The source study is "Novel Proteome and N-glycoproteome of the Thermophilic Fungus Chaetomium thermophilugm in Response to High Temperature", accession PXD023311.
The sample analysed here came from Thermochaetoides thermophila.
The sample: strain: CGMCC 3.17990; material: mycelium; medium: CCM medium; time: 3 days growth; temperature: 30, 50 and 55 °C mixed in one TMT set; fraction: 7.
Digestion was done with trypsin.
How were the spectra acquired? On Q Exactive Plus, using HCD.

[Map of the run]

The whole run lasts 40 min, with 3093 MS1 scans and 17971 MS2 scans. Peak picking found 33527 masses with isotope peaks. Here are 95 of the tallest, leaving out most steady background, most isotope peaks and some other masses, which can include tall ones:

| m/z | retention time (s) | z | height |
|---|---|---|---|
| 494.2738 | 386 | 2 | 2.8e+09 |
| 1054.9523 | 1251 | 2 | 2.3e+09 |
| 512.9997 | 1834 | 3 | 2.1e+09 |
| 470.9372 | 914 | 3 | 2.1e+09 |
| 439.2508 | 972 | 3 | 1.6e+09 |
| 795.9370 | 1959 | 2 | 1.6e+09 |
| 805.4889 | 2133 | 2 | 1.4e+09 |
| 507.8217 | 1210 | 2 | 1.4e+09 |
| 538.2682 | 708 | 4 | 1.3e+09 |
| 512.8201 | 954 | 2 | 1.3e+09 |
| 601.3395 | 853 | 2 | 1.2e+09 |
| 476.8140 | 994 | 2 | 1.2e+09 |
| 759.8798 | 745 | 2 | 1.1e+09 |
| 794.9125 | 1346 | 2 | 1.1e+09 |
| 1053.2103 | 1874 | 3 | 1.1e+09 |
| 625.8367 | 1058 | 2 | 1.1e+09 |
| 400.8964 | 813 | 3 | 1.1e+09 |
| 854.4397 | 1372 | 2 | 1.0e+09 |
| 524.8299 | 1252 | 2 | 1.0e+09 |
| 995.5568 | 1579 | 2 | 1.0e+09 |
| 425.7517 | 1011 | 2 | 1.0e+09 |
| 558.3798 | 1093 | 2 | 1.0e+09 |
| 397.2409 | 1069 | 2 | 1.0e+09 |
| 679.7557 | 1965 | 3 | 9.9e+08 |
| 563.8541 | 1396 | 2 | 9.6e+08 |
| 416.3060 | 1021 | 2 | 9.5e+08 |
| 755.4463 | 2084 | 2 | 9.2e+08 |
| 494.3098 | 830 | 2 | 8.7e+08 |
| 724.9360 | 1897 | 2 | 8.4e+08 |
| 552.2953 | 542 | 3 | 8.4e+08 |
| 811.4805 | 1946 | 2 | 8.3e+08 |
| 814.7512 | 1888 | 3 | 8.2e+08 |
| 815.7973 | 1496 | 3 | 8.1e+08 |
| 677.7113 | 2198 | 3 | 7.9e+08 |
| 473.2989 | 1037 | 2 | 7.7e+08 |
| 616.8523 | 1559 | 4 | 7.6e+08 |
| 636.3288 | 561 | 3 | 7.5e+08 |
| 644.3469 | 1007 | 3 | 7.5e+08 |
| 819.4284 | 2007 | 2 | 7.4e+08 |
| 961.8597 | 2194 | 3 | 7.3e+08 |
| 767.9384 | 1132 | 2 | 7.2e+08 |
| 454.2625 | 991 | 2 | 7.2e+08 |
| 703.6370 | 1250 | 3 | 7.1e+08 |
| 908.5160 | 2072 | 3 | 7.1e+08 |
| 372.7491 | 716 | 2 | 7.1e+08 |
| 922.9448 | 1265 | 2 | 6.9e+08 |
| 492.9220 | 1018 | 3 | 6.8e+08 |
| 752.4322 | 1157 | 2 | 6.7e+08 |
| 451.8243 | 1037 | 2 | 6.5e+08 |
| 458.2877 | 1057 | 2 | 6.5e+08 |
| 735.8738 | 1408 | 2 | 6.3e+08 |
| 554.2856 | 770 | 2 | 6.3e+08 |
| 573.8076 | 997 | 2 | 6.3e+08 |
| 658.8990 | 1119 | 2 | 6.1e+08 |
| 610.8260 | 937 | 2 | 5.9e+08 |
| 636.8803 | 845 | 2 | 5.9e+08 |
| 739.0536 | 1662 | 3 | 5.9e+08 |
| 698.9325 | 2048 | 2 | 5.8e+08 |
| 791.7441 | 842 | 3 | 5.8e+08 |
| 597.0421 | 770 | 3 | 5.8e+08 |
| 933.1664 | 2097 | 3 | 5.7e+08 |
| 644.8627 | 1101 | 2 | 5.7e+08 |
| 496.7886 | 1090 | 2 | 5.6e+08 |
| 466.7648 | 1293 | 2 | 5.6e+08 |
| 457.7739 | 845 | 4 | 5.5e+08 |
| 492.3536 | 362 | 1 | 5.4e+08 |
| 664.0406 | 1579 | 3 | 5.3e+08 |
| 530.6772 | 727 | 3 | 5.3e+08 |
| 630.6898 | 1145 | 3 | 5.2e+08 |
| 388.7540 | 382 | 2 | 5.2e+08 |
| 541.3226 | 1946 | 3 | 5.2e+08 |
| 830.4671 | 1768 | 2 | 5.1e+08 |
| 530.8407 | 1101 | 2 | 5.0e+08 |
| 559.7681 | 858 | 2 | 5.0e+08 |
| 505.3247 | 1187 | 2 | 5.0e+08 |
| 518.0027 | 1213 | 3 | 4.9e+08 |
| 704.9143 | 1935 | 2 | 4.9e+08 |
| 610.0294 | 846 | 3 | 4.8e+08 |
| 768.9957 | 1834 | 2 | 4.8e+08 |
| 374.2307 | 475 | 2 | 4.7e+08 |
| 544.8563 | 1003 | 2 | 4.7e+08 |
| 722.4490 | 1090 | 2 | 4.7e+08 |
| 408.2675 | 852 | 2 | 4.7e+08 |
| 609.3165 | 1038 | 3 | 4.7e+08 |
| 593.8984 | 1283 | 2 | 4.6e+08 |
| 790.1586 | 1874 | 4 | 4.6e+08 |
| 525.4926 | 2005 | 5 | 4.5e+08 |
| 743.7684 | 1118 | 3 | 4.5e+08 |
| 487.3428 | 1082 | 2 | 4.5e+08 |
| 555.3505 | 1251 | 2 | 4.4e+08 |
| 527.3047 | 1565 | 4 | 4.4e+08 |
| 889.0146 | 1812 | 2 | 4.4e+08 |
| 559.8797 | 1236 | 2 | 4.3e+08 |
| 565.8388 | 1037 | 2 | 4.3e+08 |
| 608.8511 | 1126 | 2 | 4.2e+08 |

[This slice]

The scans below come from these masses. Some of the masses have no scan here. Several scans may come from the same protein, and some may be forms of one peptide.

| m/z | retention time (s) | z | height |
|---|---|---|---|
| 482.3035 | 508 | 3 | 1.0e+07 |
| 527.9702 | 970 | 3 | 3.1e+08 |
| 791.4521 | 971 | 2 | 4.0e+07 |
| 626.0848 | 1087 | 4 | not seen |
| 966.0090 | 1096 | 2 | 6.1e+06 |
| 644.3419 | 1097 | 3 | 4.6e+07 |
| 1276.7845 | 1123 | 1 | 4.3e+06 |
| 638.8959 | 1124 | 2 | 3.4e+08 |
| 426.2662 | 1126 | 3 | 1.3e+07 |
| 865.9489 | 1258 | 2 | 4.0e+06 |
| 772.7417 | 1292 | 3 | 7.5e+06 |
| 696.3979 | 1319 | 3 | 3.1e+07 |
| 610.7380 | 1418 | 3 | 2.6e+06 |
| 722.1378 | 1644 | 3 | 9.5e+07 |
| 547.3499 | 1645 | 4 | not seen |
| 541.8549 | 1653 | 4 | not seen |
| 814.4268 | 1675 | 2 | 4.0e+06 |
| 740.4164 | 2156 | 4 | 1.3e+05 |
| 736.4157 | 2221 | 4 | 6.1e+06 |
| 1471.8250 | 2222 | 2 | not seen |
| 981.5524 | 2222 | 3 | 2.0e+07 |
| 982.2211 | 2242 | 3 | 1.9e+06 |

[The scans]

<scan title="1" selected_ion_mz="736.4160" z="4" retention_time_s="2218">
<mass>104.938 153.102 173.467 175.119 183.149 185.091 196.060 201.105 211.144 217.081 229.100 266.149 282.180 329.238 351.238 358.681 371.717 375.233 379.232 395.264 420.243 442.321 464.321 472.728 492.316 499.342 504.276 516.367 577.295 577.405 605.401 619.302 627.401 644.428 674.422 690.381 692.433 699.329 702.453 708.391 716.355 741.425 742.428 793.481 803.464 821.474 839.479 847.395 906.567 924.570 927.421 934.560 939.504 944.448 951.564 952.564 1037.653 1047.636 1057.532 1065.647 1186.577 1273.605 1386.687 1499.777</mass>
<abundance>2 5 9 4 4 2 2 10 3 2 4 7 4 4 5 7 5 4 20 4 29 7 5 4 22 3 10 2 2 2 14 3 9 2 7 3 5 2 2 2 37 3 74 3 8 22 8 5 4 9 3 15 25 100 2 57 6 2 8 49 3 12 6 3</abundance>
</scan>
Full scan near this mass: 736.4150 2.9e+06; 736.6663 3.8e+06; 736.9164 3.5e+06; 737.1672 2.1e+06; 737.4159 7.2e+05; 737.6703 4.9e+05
Ranking:
- (tmt)-VLGQDPLIPPALLISEIPMPDESLR: high, 99%
Source protein: Phospho-2-dehydro-3-deoxyheptonate aldolase (CTHT_0044960, G0S988, Chaetomium thermophilum)
Ions assigned:
ion	m/z
y1	175.119
internal PL-28	183.149
internal PM-28	201.105
internal PL	211.144
internal SE	217.081
internal PM	229.100
internal PPA	266.149
internal PAL	282.180
b1	329.238
y6^2+	358.681
y3	375.233
internal IPPA	379.232
internal PALL	395.264
b2	442.321
y8^2+	472.728
internal PPALL	492.316
b3	499.342
y4	504.276
internal PPALLI	605.401
y5	619.302
b4	627.401
y6-17	699.329
y6	716.355
b5	742.428
b6-18	821.474
b6	839.479
y7	847.395
a7	924.570
y8-17	927.421
b7-18	934.560
y17^2+	939.504
y8	944.448
b7	952.564
a8	1037.653
b8-18	1047.636
y9	1057.532
b8	1065.647
y10	1186.577
y11	1273.605
y12	1386.687
y13	1499.777

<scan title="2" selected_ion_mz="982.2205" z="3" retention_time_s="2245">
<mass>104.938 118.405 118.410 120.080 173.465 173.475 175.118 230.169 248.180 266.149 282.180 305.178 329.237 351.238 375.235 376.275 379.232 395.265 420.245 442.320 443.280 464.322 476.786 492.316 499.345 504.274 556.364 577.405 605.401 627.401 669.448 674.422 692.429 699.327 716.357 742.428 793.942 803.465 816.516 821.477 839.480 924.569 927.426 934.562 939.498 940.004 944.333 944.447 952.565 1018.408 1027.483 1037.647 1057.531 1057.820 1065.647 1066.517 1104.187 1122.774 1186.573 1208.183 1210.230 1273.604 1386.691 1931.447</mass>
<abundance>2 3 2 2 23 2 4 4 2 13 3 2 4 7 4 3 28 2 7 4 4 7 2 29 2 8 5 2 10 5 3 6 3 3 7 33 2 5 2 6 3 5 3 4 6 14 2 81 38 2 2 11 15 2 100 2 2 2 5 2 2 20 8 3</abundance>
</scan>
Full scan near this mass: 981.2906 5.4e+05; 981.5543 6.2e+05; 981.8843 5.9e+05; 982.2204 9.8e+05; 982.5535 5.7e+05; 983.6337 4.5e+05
Ranking:
- (tmt)-VLGQDPLIPPALLISEIPMPDESLR selected as M+2: high, 99%
Source protein: Phospho-2-dehydro-3-deoxyheptonate aldolase (CTHT_0044960, G0S988, Chaetomium thermophilum)
Ions assigned:
ion	m/z
y1	175.118
whole tag	230.169
internal PPA	266.149
internal PAL	282.180
b1	329.237
y3	375.235
internal IPPA	379.232
internal PALL	395.265
b2	442.320
internal PPALL	492.316
b3	499.345
y4	504.274
internal PPALLI	605.401
b4	627.401
y6-17	699.327
y6	716.357
b5	742.428
b6	839.480
a7	924.569
y8-17	927.426
y17^2+	939.498
y17^2+ isotope	940.004
y8	944.447
b7	952.565
a8	1037.647
y9	1057.531
b8	1065.647
y10	1186.573
y11	1273.604
y12	1386.691

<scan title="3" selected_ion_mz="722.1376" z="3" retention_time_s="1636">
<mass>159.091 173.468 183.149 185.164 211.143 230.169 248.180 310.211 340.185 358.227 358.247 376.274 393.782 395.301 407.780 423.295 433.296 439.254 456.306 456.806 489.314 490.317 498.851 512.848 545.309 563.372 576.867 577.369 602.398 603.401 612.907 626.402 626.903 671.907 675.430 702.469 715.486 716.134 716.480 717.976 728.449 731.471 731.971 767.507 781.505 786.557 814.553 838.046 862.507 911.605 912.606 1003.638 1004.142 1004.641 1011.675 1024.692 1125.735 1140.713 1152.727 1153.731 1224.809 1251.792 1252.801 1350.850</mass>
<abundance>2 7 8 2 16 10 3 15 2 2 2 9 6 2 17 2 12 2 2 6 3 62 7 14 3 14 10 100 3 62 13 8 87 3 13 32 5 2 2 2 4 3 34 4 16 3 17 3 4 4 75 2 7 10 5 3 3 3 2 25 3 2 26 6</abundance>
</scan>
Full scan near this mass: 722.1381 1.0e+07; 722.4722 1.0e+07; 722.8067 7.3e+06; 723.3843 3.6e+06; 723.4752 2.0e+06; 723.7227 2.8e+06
Ranking:
- (tmt)-QK(tmt)VPLEVPLVIGGK(tmt): high, 99%
Source protein: L-glutamate gamma-semialdehyde dehydrogenase (CTHT_0060010, G0SEX2, Chaetomium thermophilum)
Ions assigned:
ion	m/z
internal PL-28	183.149
internal PL	211.143
whole tag	230.169
internal VPL	310.211
internal PLE	340.185
b1	358.227
b2^2+	358.247
y1	376.274
b3^2+	407.780
internal PLVI	423.295
y2	433.296
internal VPLE	439.254
b4^2+	456.306
y7^2+	456.806
y3	490.317
b5^2+	512.848
b6^2+	577.369
y4	603.401
b7^2+	626.903
b8^2+	675.430
y5	702.469
b2	715.486
precursor-18^3+	716.134
b9^2+	731.971
b10^2+	781.505
a3	786.557
b3	814.553
b11^2+	838.046
b4	911.605
y7	912.606
y8	1011.675
b5	1024.692
a6	1125.735
y9	1140.713
b6	1153.731
a7	1224.809
b7	1252.801
y11	1350.850

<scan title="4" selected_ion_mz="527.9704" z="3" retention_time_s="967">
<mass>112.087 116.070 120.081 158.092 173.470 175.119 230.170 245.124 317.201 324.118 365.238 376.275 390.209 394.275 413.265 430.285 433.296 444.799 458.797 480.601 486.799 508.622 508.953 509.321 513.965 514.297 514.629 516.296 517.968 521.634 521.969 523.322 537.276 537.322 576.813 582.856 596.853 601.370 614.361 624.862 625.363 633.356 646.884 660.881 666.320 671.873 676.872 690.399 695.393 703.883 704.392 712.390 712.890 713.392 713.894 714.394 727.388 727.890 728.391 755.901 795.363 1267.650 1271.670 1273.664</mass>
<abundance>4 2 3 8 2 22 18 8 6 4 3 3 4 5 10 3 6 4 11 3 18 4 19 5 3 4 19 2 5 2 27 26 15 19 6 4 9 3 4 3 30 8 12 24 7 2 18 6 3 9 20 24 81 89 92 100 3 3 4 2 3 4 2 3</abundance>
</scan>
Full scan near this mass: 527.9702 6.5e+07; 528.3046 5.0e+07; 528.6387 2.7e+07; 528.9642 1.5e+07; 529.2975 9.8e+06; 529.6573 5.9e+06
Ranking:
- (tmt)-SIK(tmt)EEFGASR: high, 99%
Source protein: L-glutamate gamma-semialdehyde dehydrogenase (CTHT_0060010, G0SEX2, Chaetomium thermophilum)
Ions assigned:
ion	m/z
immonium R-17	112.087
immonium F	120.081
y1-17	158.092
y1	175.119
whole tag	230.170
y2-17	245.124
b1	317.201
y4	390.209
b3^2+	394.275
b2	430.285
b4^2+	458.797
precursor-18^3+	521.969
b5^2+	523.322
y5	537.276
y8^2+	576.813
b6^2+	596.853
b7^2+	625.363
y9^2+	633.356
b8^2+	660.881
y6	666.320
b9-18^2+	695.393
b9^2+	704.392
y7	795.363

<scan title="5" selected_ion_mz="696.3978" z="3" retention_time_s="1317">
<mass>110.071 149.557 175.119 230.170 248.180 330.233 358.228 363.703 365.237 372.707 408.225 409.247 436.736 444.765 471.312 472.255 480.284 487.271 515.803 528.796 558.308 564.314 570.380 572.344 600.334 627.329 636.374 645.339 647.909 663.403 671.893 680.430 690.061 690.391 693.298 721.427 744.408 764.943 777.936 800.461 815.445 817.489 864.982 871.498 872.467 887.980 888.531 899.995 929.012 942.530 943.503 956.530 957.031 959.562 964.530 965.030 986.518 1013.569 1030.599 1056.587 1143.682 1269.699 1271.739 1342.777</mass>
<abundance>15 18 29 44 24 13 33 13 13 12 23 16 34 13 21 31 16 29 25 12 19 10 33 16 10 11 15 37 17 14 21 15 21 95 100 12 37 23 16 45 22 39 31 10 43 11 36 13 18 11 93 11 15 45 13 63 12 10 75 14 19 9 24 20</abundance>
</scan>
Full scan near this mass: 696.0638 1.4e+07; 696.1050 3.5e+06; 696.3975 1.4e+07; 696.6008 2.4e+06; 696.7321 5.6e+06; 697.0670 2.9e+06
Ranking: unknown

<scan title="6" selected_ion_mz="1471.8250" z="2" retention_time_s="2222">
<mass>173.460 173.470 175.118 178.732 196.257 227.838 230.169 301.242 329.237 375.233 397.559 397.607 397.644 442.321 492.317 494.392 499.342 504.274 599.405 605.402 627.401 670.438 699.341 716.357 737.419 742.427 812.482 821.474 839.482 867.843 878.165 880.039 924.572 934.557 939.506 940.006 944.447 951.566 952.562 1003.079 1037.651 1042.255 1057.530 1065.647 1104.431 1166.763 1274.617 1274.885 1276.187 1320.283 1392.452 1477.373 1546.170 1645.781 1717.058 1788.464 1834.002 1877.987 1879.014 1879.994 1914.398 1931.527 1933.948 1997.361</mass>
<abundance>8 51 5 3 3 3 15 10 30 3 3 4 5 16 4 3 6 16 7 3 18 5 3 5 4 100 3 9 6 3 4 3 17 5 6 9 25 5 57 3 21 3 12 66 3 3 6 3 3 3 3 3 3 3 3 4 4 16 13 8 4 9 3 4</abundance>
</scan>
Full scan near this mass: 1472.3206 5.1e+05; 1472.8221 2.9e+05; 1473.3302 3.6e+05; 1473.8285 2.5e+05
The same neutral mass as scan 1, in a different charge state and at about the same time. Shared peaks include that scan's b8, y1, y3, y4, y6, y8, y9 and y17^2+.
Ranking:
- (tmt)-VLGQDPLIPPALLISEIPMPDESLR: high, 99%
Source protein: Phospho-2-dehydro-3-deoxyheptonate aldolase (CTHT_0044960, G0S988, Chaetomium thermophilum)
Ions assigned:
ion	m/z
y1	175.118
whole tag	230.169
a1	301.242
b1	329.237
y3	375.233
b2	442.321
internal PPALL	492.317
b3	499.342
y4	504.274
a4	599.405
internal PPALLI	605.402
b4	627.401
y6	716.357
b5	742.427
b6-18	821.474
b6	839.482
a7	924.572
b7-18	934.557
y17^2+	939.506
y17^2+ isotope	940.006
y8	944.447
b7	952.562
a8	1037.651
y9	1057.530
b8	1065.647
y17	1877.987

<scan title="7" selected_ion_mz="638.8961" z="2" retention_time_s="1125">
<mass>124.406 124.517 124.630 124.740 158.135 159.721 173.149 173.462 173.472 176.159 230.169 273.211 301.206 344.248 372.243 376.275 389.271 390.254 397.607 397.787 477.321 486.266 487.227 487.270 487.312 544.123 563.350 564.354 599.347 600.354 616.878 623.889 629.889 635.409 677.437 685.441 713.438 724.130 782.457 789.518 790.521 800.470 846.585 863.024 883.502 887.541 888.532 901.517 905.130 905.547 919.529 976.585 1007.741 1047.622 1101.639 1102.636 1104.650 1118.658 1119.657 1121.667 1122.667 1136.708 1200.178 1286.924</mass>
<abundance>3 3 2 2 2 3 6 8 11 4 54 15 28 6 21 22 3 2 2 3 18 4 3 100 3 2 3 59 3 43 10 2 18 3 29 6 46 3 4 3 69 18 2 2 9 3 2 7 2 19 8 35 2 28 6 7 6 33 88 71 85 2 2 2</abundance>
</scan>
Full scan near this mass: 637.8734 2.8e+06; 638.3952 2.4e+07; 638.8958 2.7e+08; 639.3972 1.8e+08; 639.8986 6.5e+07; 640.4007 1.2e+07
Ranking:
- (tmt)-AADLISTK(tmt): high, 99%
Source protein: L-glutamate gamma-semialdehyde dehydrogenase (CTHT_0060010, G0SEX2, Chaetomium thermophilum)
Ions assigned:
ion	m/z
whole tag	230.169
a1	273.211
b1	301.206
a2	344.248
b2	372.243
y1	376.275
y2	477.321
b3	487.270
y3	564.354
b4	600.354
precursor-18^2+	629.889
y4	677.437
a5	685.441
b5	713.438
b6-18	782.457
y5	790.521
b6	800.470
b7-18	883.502
y6-18	887.541
b7	901.517
y6	905.547
y7	976.585

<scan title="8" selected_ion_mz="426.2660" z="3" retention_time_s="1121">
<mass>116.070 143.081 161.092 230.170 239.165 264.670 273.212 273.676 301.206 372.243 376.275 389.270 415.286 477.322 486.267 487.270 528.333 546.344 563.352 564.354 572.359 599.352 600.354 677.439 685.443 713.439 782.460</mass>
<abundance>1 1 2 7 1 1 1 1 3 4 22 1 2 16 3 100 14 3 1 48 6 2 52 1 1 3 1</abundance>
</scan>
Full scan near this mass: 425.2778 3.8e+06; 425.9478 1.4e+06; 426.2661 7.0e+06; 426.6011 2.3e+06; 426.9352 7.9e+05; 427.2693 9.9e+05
The same neutral mass as scan 7, in a different charge state and at about the same time. Shared peaks include scan 7's b2, b3, b4, b5, y1, y2, y3 and y4.
Ranking:
- (tmt)-AADLISTK(tmt): high, 99%
Source protein: L-glutamate gamma-semialdehyde dehydrogenase (CTHT_0060010, G0SEX2, Chaetomium thermophilum)
Ions assigned:
ion	m/z
whole tag	230.170
y2^2+	239.165
a1	273.212
y3-18^2+	273.676
b1	301.206
b2	372.243
y1	376.275
y2	477.322
b3	487.270
y3-18	546.344
y3	564.354
a4	572.359
b4	600.354
y4	677.439
a5	685.443
b5	713.439
b6-18	782.460

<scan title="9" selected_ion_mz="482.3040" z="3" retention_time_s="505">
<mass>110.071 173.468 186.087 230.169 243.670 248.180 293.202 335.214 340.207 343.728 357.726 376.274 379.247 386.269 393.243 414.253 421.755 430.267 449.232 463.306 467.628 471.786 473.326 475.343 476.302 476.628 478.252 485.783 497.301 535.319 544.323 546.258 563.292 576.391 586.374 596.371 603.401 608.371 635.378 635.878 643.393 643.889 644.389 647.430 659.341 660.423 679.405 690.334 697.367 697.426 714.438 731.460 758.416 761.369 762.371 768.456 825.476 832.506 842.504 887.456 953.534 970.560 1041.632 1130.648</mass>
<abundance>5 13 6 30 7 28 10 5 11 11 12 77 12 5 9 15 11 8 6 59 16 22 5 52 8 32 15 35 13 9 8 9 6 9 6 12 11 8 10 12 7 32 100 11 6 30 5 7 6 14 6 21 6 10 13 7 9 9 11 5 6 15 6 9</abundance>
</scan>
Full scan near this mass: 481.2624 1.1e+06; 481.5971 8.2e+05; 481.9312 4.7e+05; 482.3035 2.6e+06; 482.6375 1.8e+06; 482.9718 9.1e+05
Ranking:
- (tmt)-RQVTAGQVK(tmt): high, 99%
Source protein: Phospho-2-dehydro-3-deoxyheptonate aldolase (CTHT_0044960, G0S988, Chaetomium thermophilum)
Ions assigned:
ion	m/z
internal GQ	186.087
whole tag	230.169
b4^2+	357.726
y1	376.274
b1	386.269
b5^2+	393.243
b6^2+	421.755
y2	475.343
precursor-18^3+	476.302
precursor-17^3+	476.628
b7^2+	485.783
b2-17	497.301
b8^2+	535.319
y3-17	586.374
b3-17	596.371
y3	603.401
y4-17	643.393
y4	660.423
b4	714.438
y5	731.460
b5-17	768.456
b6-17	825.476
y6	832.506
b6	842.504
b7-17	953.534
b7	970.560
y8-18	1041.632

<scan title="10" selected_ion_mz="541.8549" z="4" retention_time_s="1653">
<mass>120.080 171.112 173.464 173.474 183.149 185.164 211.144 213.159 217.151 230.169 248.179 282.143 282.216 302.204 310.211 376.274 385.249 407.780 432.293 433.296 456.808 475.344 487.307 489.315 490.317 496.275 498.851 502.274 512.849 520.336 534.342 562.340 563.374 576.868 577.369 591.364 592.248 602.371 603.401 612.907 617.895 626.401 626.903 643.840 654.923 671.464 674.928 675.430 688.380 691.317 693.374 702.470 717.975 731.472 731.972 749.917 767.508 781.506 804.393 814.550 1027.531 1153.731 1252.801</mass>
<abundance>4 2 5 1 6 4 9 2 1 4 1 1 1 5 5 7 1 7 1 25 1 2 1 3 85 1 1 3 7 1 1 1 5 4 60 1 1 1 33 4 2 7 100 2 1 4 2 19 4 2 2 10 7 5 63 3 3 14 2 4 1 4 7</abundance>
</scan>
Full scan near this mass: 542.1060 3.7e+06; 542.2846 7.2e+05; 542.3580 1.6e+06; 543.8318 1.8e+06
The same neutral mass as scan 3, in a different charge state and at about the same time. Shared peaks include that scan's b9^2+, b10^2+, y1, y2, y3, y4, y5 and y7^2+.
Ranking:
- (tmt)-QK(tmt)VPLEVPLVIGGK(tmt): high, 99%
Source protein: L-glutamate gamma-semialdehyde dehydrogenase (CTHT_0060010, G0SEX2, Chaetomium thermophilum)
Ions assigned:
ion	m/z
internal IG	171.112
internal PL-28	183.149
internal LV-28	185.164
internal PL	211.144
internal LV	213.159
y2^2+	217.151
whole tag	230.169
y4^2+	302.204
internal VPL	310.211
y1	376.274
b3^2+	407.780
y2	433.296
y7^2+	456.808
y3	490.317
b5^2+	512.849
b6^2+	577.369
y4	603.401
b7-18^2+	617.895
b7^2+	626.903
b8^2+	675.430
y5	702.470
b9^2+	731.972
b10^2+	781.506
b3	814.550
b6	1153.731
b7	1252.801

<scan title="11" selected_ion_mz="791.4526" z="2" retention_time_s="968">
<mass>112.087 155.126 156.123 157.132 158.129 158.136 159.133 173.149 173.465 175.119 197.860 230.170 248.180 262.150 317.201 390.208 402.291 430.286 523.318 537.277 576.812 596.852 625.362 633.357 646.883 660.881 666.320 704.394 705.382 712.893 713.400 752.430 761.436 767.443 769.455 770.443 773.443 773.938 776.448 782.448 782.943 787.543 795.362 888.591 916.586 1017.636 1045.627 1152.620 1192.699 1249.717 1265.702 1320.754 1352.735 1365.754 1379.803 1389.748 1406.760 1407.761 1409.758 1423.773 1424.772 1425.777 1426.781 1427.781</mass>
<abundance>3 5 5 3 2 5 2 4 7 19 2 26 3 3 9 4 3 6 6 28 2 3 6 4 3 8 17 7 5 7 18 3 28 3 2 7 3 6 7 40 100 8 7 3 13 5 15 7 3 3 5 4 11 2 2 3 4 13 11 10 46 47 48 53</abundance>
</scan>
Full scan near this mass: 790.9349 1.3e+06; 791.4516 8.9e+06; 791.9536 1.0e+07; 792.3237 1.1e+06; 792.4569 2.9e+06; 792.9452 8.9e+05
Same neutral mass as scan 4, at another charge and at about the same time. Shared peaks include scan 4's b9^2+, y1, y4, y5, y6, y7, y8^2+ and y9^2+.
Ranking:
- (tmt)-SIK(tmt)EEFGASR: high, 99%
Source protein: L-glutamate gamma-semialdehyde dehydrogenase (CTHT_0060010, G0SEX2, Chaetomium thermophilum)
Ions assigned:
ion	m/z
immonium R-17	112.087
y1	175.119
whole tag	230.170
y2	262.150
b1	317.201
y4	390.208
a2	402.291
b2	430.286
b5^2+	523.318
y5	537.277
y8^2+	576.812
b6^2+	596.852
b7^2+	625.362
y9^2+	633.357
b8^2+	660.881
y6	666.320
b9^2+	704.394
precursor-18^2+	782.448
precursor-17^2+	782.943
b3	787.543
y7	795.362
a4	888.591
b4	916.586
a5	1017.636
b5	1045.627
y8	1152.620
b6	1192.699
b7	1249.717
y9	1265.702
b8	1320.754

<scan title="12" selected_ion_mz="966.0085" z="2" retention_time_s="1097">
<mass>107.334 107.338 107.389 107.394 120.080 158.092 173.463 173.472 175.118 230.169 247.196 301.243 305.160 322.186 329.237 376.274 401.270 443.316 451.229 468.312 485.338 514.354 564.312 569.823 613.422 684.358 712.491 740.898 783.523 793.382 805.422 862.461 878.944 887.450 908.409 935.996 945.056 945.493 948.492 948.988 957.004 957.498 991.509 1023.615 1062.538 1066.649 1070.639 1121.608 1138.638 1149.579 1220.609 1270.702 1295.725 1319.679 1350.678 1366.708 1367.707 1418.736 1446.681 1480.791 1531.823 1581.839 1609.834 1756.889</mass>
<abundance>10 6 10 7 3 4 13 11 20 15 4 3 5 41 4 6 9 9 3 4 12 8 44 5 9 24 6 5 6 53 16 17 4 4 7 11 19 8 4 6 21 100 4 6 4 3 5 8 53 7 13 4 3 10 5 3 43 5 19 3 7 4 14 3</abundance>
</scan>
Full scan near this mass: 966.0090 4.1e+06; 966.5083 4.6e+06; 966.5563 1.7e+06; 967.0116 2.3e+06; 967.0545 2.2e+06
Ranking:
- (tmt)-VRPAIQEDGGDIEFR: high, 99%
Source protein: Nifu-like protein (CTHT_0002160, G0RZ94, Chaetomium thermophilum)
Ions assigned:
ion	m/z
immonium F	120.080
y1-17	158.092
y1	175.118
whole tag	230.169
a1	301.243
y2-17	305.160
y2	322.186
b1	329.237
y3	451.229
b2-17	468.312
b2	485.338
y4	564.312
b8^2+	569.823
b11^2+	684.358
b12^2+	740.898
y7	793.382
b13^2+	805.422
y8	908.409
precursor-18^2+	957.004
precursor-17^2+	957.498
b7	1023.615
b8-17	1121.608
b8	1138.638
b11-17	1350.678
b11	1367.707
y13	1446.681
b12	1480.791
a13	1581.839
b13	1609.834
b14	1756.889

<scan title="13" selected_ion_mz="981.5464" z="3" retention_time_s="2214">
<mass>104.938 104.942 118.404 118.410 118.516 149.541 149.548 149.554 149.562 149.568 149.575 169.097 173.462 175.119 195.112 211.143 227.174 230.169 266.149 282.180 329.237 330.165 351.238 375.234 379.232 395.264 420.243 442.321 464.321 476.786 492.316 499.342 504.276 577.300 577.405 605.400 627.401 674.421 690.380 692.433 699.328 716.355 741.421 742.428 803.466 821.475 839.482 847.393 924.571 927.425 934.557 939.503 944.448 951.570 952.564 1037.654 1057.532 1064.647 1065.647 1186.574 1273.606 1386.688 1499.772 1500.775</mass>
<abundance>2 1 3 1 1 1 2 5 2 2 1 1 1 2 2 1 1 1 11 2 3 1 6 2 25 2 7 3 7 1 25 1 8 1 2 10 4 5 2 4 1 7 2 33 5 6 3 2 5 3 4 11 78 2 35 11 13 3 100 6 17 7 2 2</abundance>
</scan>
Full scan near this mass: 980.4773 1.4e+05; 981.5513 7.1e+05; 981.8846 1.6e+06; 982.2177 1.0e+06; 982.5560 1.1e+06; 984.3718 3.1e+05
The same neutral mass as scan 1, in a different charge state and at about the same time. Recurring here: that scan's y7, y8, y9, y10, y11, y12, y13 and y17^2+.
Ranking:
- (tmt)-VLGQDPLIPPALLISEIPMPDESLR: fairly high, 90%
Source protein: Phospho-2-dehydro-3-deoxyheptonate aldolase (CTHT_0044960, G0S988, Chaetomium thermophilum)
Ions assigned:
ion	m/z
internal PA	169.097
y1	175.119
internal PP	195.112
internal PL	211.143
internal LI	227.174
whole tag	230.169
internal PPA	266.149
internal PAL	282.180
b1	329.237
internal ISE	330.165
y3	375.234
internal IPPA	379.232
internal PALL	395.264
b2	442.321
internal PPALL	492.316
b3	499.342
y4	504.276
internal PPALLI	605.400
b4	627.401
y6-17	699.328
y6	716.355
b5	742.428
b6-18	821.475
b6	839.482
y7	847.393
a7	924.571
y8-17	927.425
b7-18	934.557
y17^2+	939.503
y8	944.448
b7	952.564
a8	1037.654
y9	1057.532
b8	1065.647
y10	1186.574
y11	1273.606
y12	1386.688
y13	1499.772
y13 isotope	1500.775

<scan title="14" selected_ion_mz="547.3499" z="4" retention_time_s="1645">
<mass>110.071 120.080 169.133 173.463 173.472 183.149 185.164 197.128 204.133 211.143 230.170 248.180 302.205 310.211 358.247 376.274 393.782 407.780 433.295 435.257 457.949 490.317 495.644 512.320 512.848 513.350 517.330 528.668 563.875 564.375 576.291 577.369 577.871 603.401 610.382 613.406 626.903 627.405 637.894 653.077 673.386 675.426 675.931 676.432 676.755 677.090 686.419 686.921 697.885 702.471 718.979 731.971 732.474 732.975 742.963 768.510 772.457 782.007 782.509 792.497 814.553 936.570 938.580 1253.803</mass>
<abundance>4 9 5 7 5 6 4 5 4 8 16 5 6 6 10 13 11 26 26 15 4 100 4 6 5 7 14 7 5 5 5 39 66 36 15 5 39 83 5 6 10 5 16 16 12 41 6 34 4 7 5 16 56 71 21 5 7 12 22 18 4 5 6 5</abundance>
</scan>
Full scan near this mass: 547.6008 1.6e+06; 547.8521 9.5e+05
Ranking: not identified

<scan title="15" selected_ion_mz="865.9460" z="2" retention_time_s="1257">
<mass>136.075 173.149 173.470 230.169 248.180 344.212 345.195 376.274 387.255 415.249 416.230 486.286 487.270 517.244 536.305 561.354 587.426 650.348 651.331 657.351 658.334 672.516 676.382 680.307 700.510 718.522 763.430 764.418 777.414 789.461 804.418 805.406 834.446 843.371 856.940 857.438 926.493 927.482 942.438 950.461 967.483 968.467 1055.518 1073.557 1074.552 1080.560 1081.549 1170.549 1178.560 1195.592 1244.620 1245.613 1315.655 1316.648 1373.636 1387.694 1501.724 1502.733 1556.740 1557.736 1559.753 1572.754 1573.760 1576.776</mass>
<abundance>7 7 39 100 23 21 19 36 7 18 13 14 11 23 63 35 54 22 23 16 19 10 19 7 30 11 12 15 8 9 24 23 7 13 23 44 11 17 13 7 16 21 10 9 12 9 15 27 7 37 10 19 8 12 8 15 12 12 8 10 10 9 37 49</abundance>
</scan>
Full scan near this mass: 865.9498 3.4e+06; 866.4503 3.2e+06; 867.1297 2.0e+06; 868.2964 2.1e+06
Ranking:
- (tmt)-NAAGNFYIN(deam)C(cam)K(tmt): fairly high, 90%
- (tmt)-NAAGN(deam)FYINC(cam)K(tmt): very low, 5%
Source protein: L-glutamate gamma-semialdehyde dehydrogenase (CTHT_0060010, G0SEX2, Chaetomium thermophilum)
Ions assigned (top candidate):
ion	m/z
immonium Y	136.075
whole tag	230.169
b1	344.212
y1	376.274
a2	387.255
b2	415.249
b3	486.286
y2	536.305
y3	651.331
b5	657.351
y4	764.418
b6	804.418
precursor-18^2+	856.940
precursor-17^2+	857.438
y5	927.482
b7-17	950.461
b7	967.483
y6	1074.552
b8	1080.560
b9-17	1178.560
b9	1195.592
y8	1245.613
y9	1316.648
y10	1387.694

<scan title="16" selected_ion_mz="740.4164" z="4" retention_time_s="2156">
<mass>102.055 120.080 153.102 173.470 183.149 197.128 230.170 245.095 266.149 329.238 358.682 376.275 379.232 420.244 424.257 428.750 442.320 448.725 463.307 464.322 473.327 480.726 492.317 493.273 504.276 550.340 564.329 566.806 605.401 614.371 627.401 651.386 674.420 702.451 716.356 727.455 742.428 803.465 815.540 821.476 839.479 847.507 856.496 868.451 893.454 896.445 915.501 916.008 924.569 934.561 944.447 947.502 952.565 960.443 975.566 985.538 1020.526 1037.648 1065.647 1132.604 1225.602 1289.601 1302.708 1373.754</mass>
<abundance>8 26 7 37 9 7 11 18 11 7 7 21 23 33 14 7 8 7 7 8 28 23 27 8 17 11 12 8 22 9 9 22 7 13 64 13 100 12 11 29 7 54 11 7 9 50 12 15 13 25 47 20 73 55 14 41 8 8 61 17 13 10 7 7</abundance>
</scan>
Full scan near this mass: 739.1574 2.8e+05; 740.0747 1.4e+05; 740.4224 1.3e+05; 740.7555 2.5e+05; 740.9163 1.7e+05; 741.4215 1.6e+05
Relative to scan 6, this peptide measures about 16.00 Da heavier. Shared peaks include that scan's b2, b4, b5, b6, b7, b8, y4 and y6. Moved by the same mass, divided by the ion's charge: that scan's y8 to 960.443, y17^2+ to 947.502.
Ranking:
- (tmt)-VLGQDPLIPPALLISEIPM(ox)PDESLR: fairly high, 90%
Source protein: Phospho-2-dehydro-3-deoxyheptonate aldolase (CTHT_0044960, G0S988, Chaetomium thermophilum)
Ions assigned:
ion	m/z
immonium E	102.055
whole tag	230.170
internal PPA	266.149
b1	329.238
y6^2+	358.682
internal IPPA	379.232
b2	442.320
y8-64^2+	448.725
y8^2+	480.726
internal PPALL	492.317
y4	504.276
internal PPALLI	605.401
b4	627.401
y6	716.356
b5	742.428
b6-18	821.476
b6	839.479
y8-64	896.445
y17-64^2+	915.501
y17-64^2+ isotope	916.008
a7	924.569
b7-18	934.561
y17^2+	947.502
b7	952.565
y8	960.443
a8	1037.648
b8	1065.647
y11-64	1225.602
y11	1289.601

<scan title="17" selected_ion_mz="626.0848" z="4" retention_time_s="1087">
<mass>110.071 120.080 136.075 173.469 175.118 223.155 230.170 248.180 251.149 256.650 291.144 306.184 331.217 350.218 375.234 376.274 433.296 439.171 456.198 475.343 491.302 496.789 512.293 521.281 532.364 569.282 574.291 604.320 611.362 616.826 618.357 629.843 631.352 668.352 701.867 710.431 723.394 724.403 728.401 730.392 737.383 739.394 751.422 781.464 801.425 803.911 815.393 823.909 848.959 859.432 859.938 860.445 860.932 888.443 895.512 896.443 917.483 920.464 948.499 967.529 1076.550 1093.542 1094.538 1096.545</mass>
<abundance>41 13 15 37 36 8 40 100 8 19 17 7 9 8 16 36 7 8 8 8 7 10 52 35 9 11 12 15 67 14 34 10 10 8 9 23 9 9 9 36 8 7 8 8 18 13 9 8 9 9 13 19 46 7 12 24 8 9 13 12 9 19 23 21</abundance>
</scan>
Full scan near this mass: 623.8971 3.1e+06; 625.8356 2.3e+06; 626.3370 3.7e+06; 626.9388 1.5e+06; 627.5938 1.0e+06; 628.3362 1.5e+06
Ranking:
- (tmt)-NFHLVH(cam)ASADVENAVVHTVR: very low, 20%
- (tmt)-NFH(cam)LVHASADVENAVVHTVR: very low, 15%
Source protein: L-glutamate gamma-semialdehyde dehydrogenase (CTHT_0060010, G0SEX2, Chaetomium thermophilum), if the peptide is right
Ions assigned (top candidate):
ion	m/z
immonium H	110.071
immonium F	120.080
y1	175.118
whole tag	230.170
y4^2+	256.650
y5^2+	306.184
internal HLV	350.218
y3	375.234
y4	512.293
b13^3+	574.291
y5	611.362
y6	710.431
b4-17	724.403
b11^2+	739.394
y7	781.464
b12^2+	803.911
b13^2+	860.932
y8	895.512
b14^2+	896.443

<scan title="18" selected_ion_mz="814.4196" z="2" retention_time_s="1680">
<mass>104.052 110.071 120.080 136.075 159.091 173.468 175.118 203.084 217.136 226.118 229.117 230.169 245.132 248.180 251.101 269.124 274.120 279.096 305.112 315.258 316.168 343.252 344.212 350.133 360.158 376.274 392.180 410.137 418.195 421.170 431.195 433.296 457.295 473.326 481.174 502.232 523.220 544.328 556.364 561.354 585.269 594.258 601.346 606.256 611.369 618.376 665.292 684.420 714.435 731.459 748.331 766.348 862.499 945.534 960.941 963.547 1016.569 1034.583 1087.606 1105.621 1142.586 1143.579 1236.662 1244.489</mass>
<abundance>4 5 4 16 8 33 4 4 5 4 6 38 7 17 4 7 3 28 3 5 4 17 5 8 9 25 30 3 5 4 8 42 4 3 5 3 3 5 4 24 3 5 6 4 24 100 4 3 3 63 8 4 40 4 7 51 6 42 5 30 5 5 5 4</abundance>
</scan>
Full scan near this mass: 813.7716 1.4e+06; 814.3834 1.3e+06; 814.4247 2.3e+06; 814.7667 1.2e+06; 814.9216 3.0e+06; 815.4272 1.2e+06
Ranking:
- YDLMAATMLGQGK(tmt): high, 99%
Source protein: L-glutamate gamma-semialdehyde dehydrogenase (CTHT_0060010, G0SEX2, Chaetomium thermophilum)
Ions assigned:
ion	m/z
immonium M	104.052
immonium Y	136.075
internal MA	203.084
internal LM-28	217.136
internal DL	229.117
whole tag	230.169
internal LM	245.132
a2	251.101
internal MAA	274.120
b2	279.096
internal LMA	316.168
internal DLM	360.158
y1	376.274
b3	392.180
internal DLMA	431.195
y2	433.296
b4	523.220
y3-17	544.328
y3	561.354
b5	594.258
y4-17	601.346
y4	618.376
b6	665.292
y5-17	714.435
y5	731.459
b7-18	748.331
b7	766.348
y6	862.499
y7-18	945.534
y7	963.547
y8-18	1016.569
y8	1034.583
y9-18	1087.606
y9	1105.621
y10	1236.662

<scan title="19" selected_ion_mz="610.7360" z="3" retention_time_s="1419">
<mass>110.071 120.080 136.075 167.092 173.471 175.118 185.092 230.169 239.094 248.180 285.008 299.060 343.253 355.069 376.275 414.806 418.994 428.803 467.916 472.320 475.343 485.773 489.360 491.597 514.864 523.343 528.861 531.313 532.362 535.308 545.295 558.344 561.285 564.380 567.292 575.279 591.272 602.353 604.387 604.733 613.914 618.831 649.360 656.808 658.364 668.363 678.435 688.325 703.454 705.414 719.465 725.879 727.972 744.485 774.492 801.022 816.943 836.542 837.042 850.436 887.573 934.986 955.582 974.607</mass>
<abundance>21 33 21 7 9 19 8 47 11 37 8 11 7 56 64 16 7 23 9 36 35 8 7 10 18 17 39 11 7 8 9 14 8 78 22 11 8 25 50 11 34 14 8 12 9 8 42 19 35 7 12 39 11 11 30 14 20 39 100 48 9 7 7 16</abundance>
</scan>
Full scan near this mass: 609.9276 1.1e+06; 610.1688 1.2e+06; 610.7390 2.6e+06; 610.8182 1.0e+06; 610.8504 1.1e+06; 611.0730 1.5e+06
Ranking:
- (tmt)-LK(tmt)GVSLAVEVK(tmt): high, 99%
Source protein: Riboflavin kinase (CTHT_0041380, G0SA87, Chaetomium thermophilum)
Ions assigned:
ion	m/z
whole tag	230.169
b1	343.253
y1	376.275
b4^2+	428.803
b5^2+	472.320
y2	475.343
b6^2+	528.861
b7^2+	564.380
y3	604.387
precursor-18^3+	604.733
b8^2+	613.914
b9^2+	678.435
y4	703.454
b10^2+	727.972
y10^2+	744.485
y5	774.492
y6	887.573
y7	974.607

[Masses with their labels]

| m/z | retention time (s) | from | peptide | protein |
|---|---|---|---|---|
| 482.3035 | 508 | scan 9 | (tmt)-RQVTAGQVK(tmt) | Phospho-2-dehydro-3-deoxyheptonate aldolase (G0S988) |
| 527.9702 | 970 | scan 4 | (tmt)-SIK(tmt)EEFGASR | L-glutamate gamma-semialdehyde dehydrogenase (G0SEX2) |
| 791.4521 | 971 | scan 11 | (tmt)-SIK(tmt)EEFGASR | L-glutamate gamma-semialdehyde dehydrogenase (G0SEX2) |
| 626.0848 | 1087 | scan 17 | (tmt)-NFHLVH(cam)ASADVENAVVHTVR (only a guess) | L-glutamate gamma-semialdehyde dehydrogenase (G0SEX2), if the peptide is right |
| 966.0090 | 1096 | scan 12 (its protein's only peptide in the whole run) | (tmt)-VRPAIQEDGGDIEFR | Nifu-like protein (G0RZ94) (rests on one peptide) |
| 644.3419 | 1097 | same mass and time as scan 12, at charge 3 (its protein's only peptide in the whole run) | (tmt)-VRPAIQEDGGDIEFR | Nifu-like protein (G0RZ94) (rests on one peptide) |
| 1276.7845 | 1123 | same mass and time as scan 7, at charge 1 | (tmt)-AADLISTK(tmt) | L-glutamate gamma-semialdehyde dehydrogenase (G0SEX2) |
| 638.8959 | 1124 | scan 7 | (tmt)-AADLISTK(tmt) | L-glutamate gamma-semialdehyde dehydrogenase (G0SEX2) |
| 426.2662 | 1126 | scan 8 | (tmt)-AADLISTK(tmt) | L-glutamate gamma-semialdehyde dehydrogenase (G0SEX2) |
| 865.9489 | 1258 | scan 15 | (tmt)-NAAGNFYIN(deam)C(cam)K(tmt) (site uncertain) | L-glutamate gamma-semialdehyde dehydrogenase (G0SEX2) |
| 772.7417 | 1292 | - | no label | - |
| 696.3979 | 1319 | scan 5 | no label | - |
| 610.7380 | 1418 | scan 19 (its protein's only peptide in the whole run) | (tmt)-LK(tmt)GVSLAVEVK(tmt) | Riboflavin kinase (G0SA87) (rests on one peptide) |
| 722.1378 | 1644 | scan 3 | (tmt)-QK(tmt)VPLEVPLVIGGK(tmt) | L-glutamate gamma-semialdehyde dehydrogenase (G0SEX2) |
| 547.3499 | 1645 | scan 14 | no label | - |
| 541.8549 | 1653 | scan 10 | (tmt)-QK(tmt)VPLEVPLVIGGK(tmt) | L-glutamate gamma-semialdehyde dehydrogenase (G0SEX2) |
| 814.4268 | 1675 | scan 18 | YDLMAATMLGQGK(tmt) | L-glutamate gamma-semialdehyde dehydrogenase (G0SEX2) |
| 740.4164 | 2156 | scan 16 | (tmt)-VLGQDPLIPPALLISEIPM(ox)PDESLR | Phospho-2-dehydro-3-deoxyheptonate aldolase (G0S988) |
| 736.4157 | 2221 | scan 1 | (tmt)-VLGQDPLIPPALLISEIPMPDESLR | Phospho-2-dehydro-3-deoxyheptonate aldolase (G0S988) |
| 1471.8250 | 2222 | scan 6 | (tmt)-VLGQDPLIPPALLISEIPMPDESLR | Phospho-2-dehydro-3-deoxyheptonate aldolase (G0S988) |
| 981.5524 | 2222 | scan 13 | (tmt)-VLGQDPLIPPALLISEIPMPDESLR | Phospho-2-dehydro-3-deoxyheptonate aldolase (G0S988) |
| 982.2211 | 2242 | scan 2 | (tmt)-VLGQDPLIPPALLISEIPMPDESLR selected as M+2 | Phospho-2-dehydro-3-deoxyheptonate aldolase (G0S988) |

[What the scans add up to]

- Scans 1, 2, 6, 9, 13 and 16: 2 peptides of Phospho-2-dehydro-3-deoxyheptonate aldolase (CTHT_0044960, G0S988, Chaetomium thermophilum). These scans cover residues 16-40 and 358-366 of its 377 residues.
- Scans 3, 4, 7, 8, 10, 11, 15 and 18: 5 peptides of L-glutamate gamma-semialdehyde dehydrogenase (CTHT_0060010, G0SEX2, Chaetomium thermophilum). These scans cover residues 40-53, 114-121, 124-136, 490-500 and 537-546 of its 1051 residues. Scan 17 may belong here too.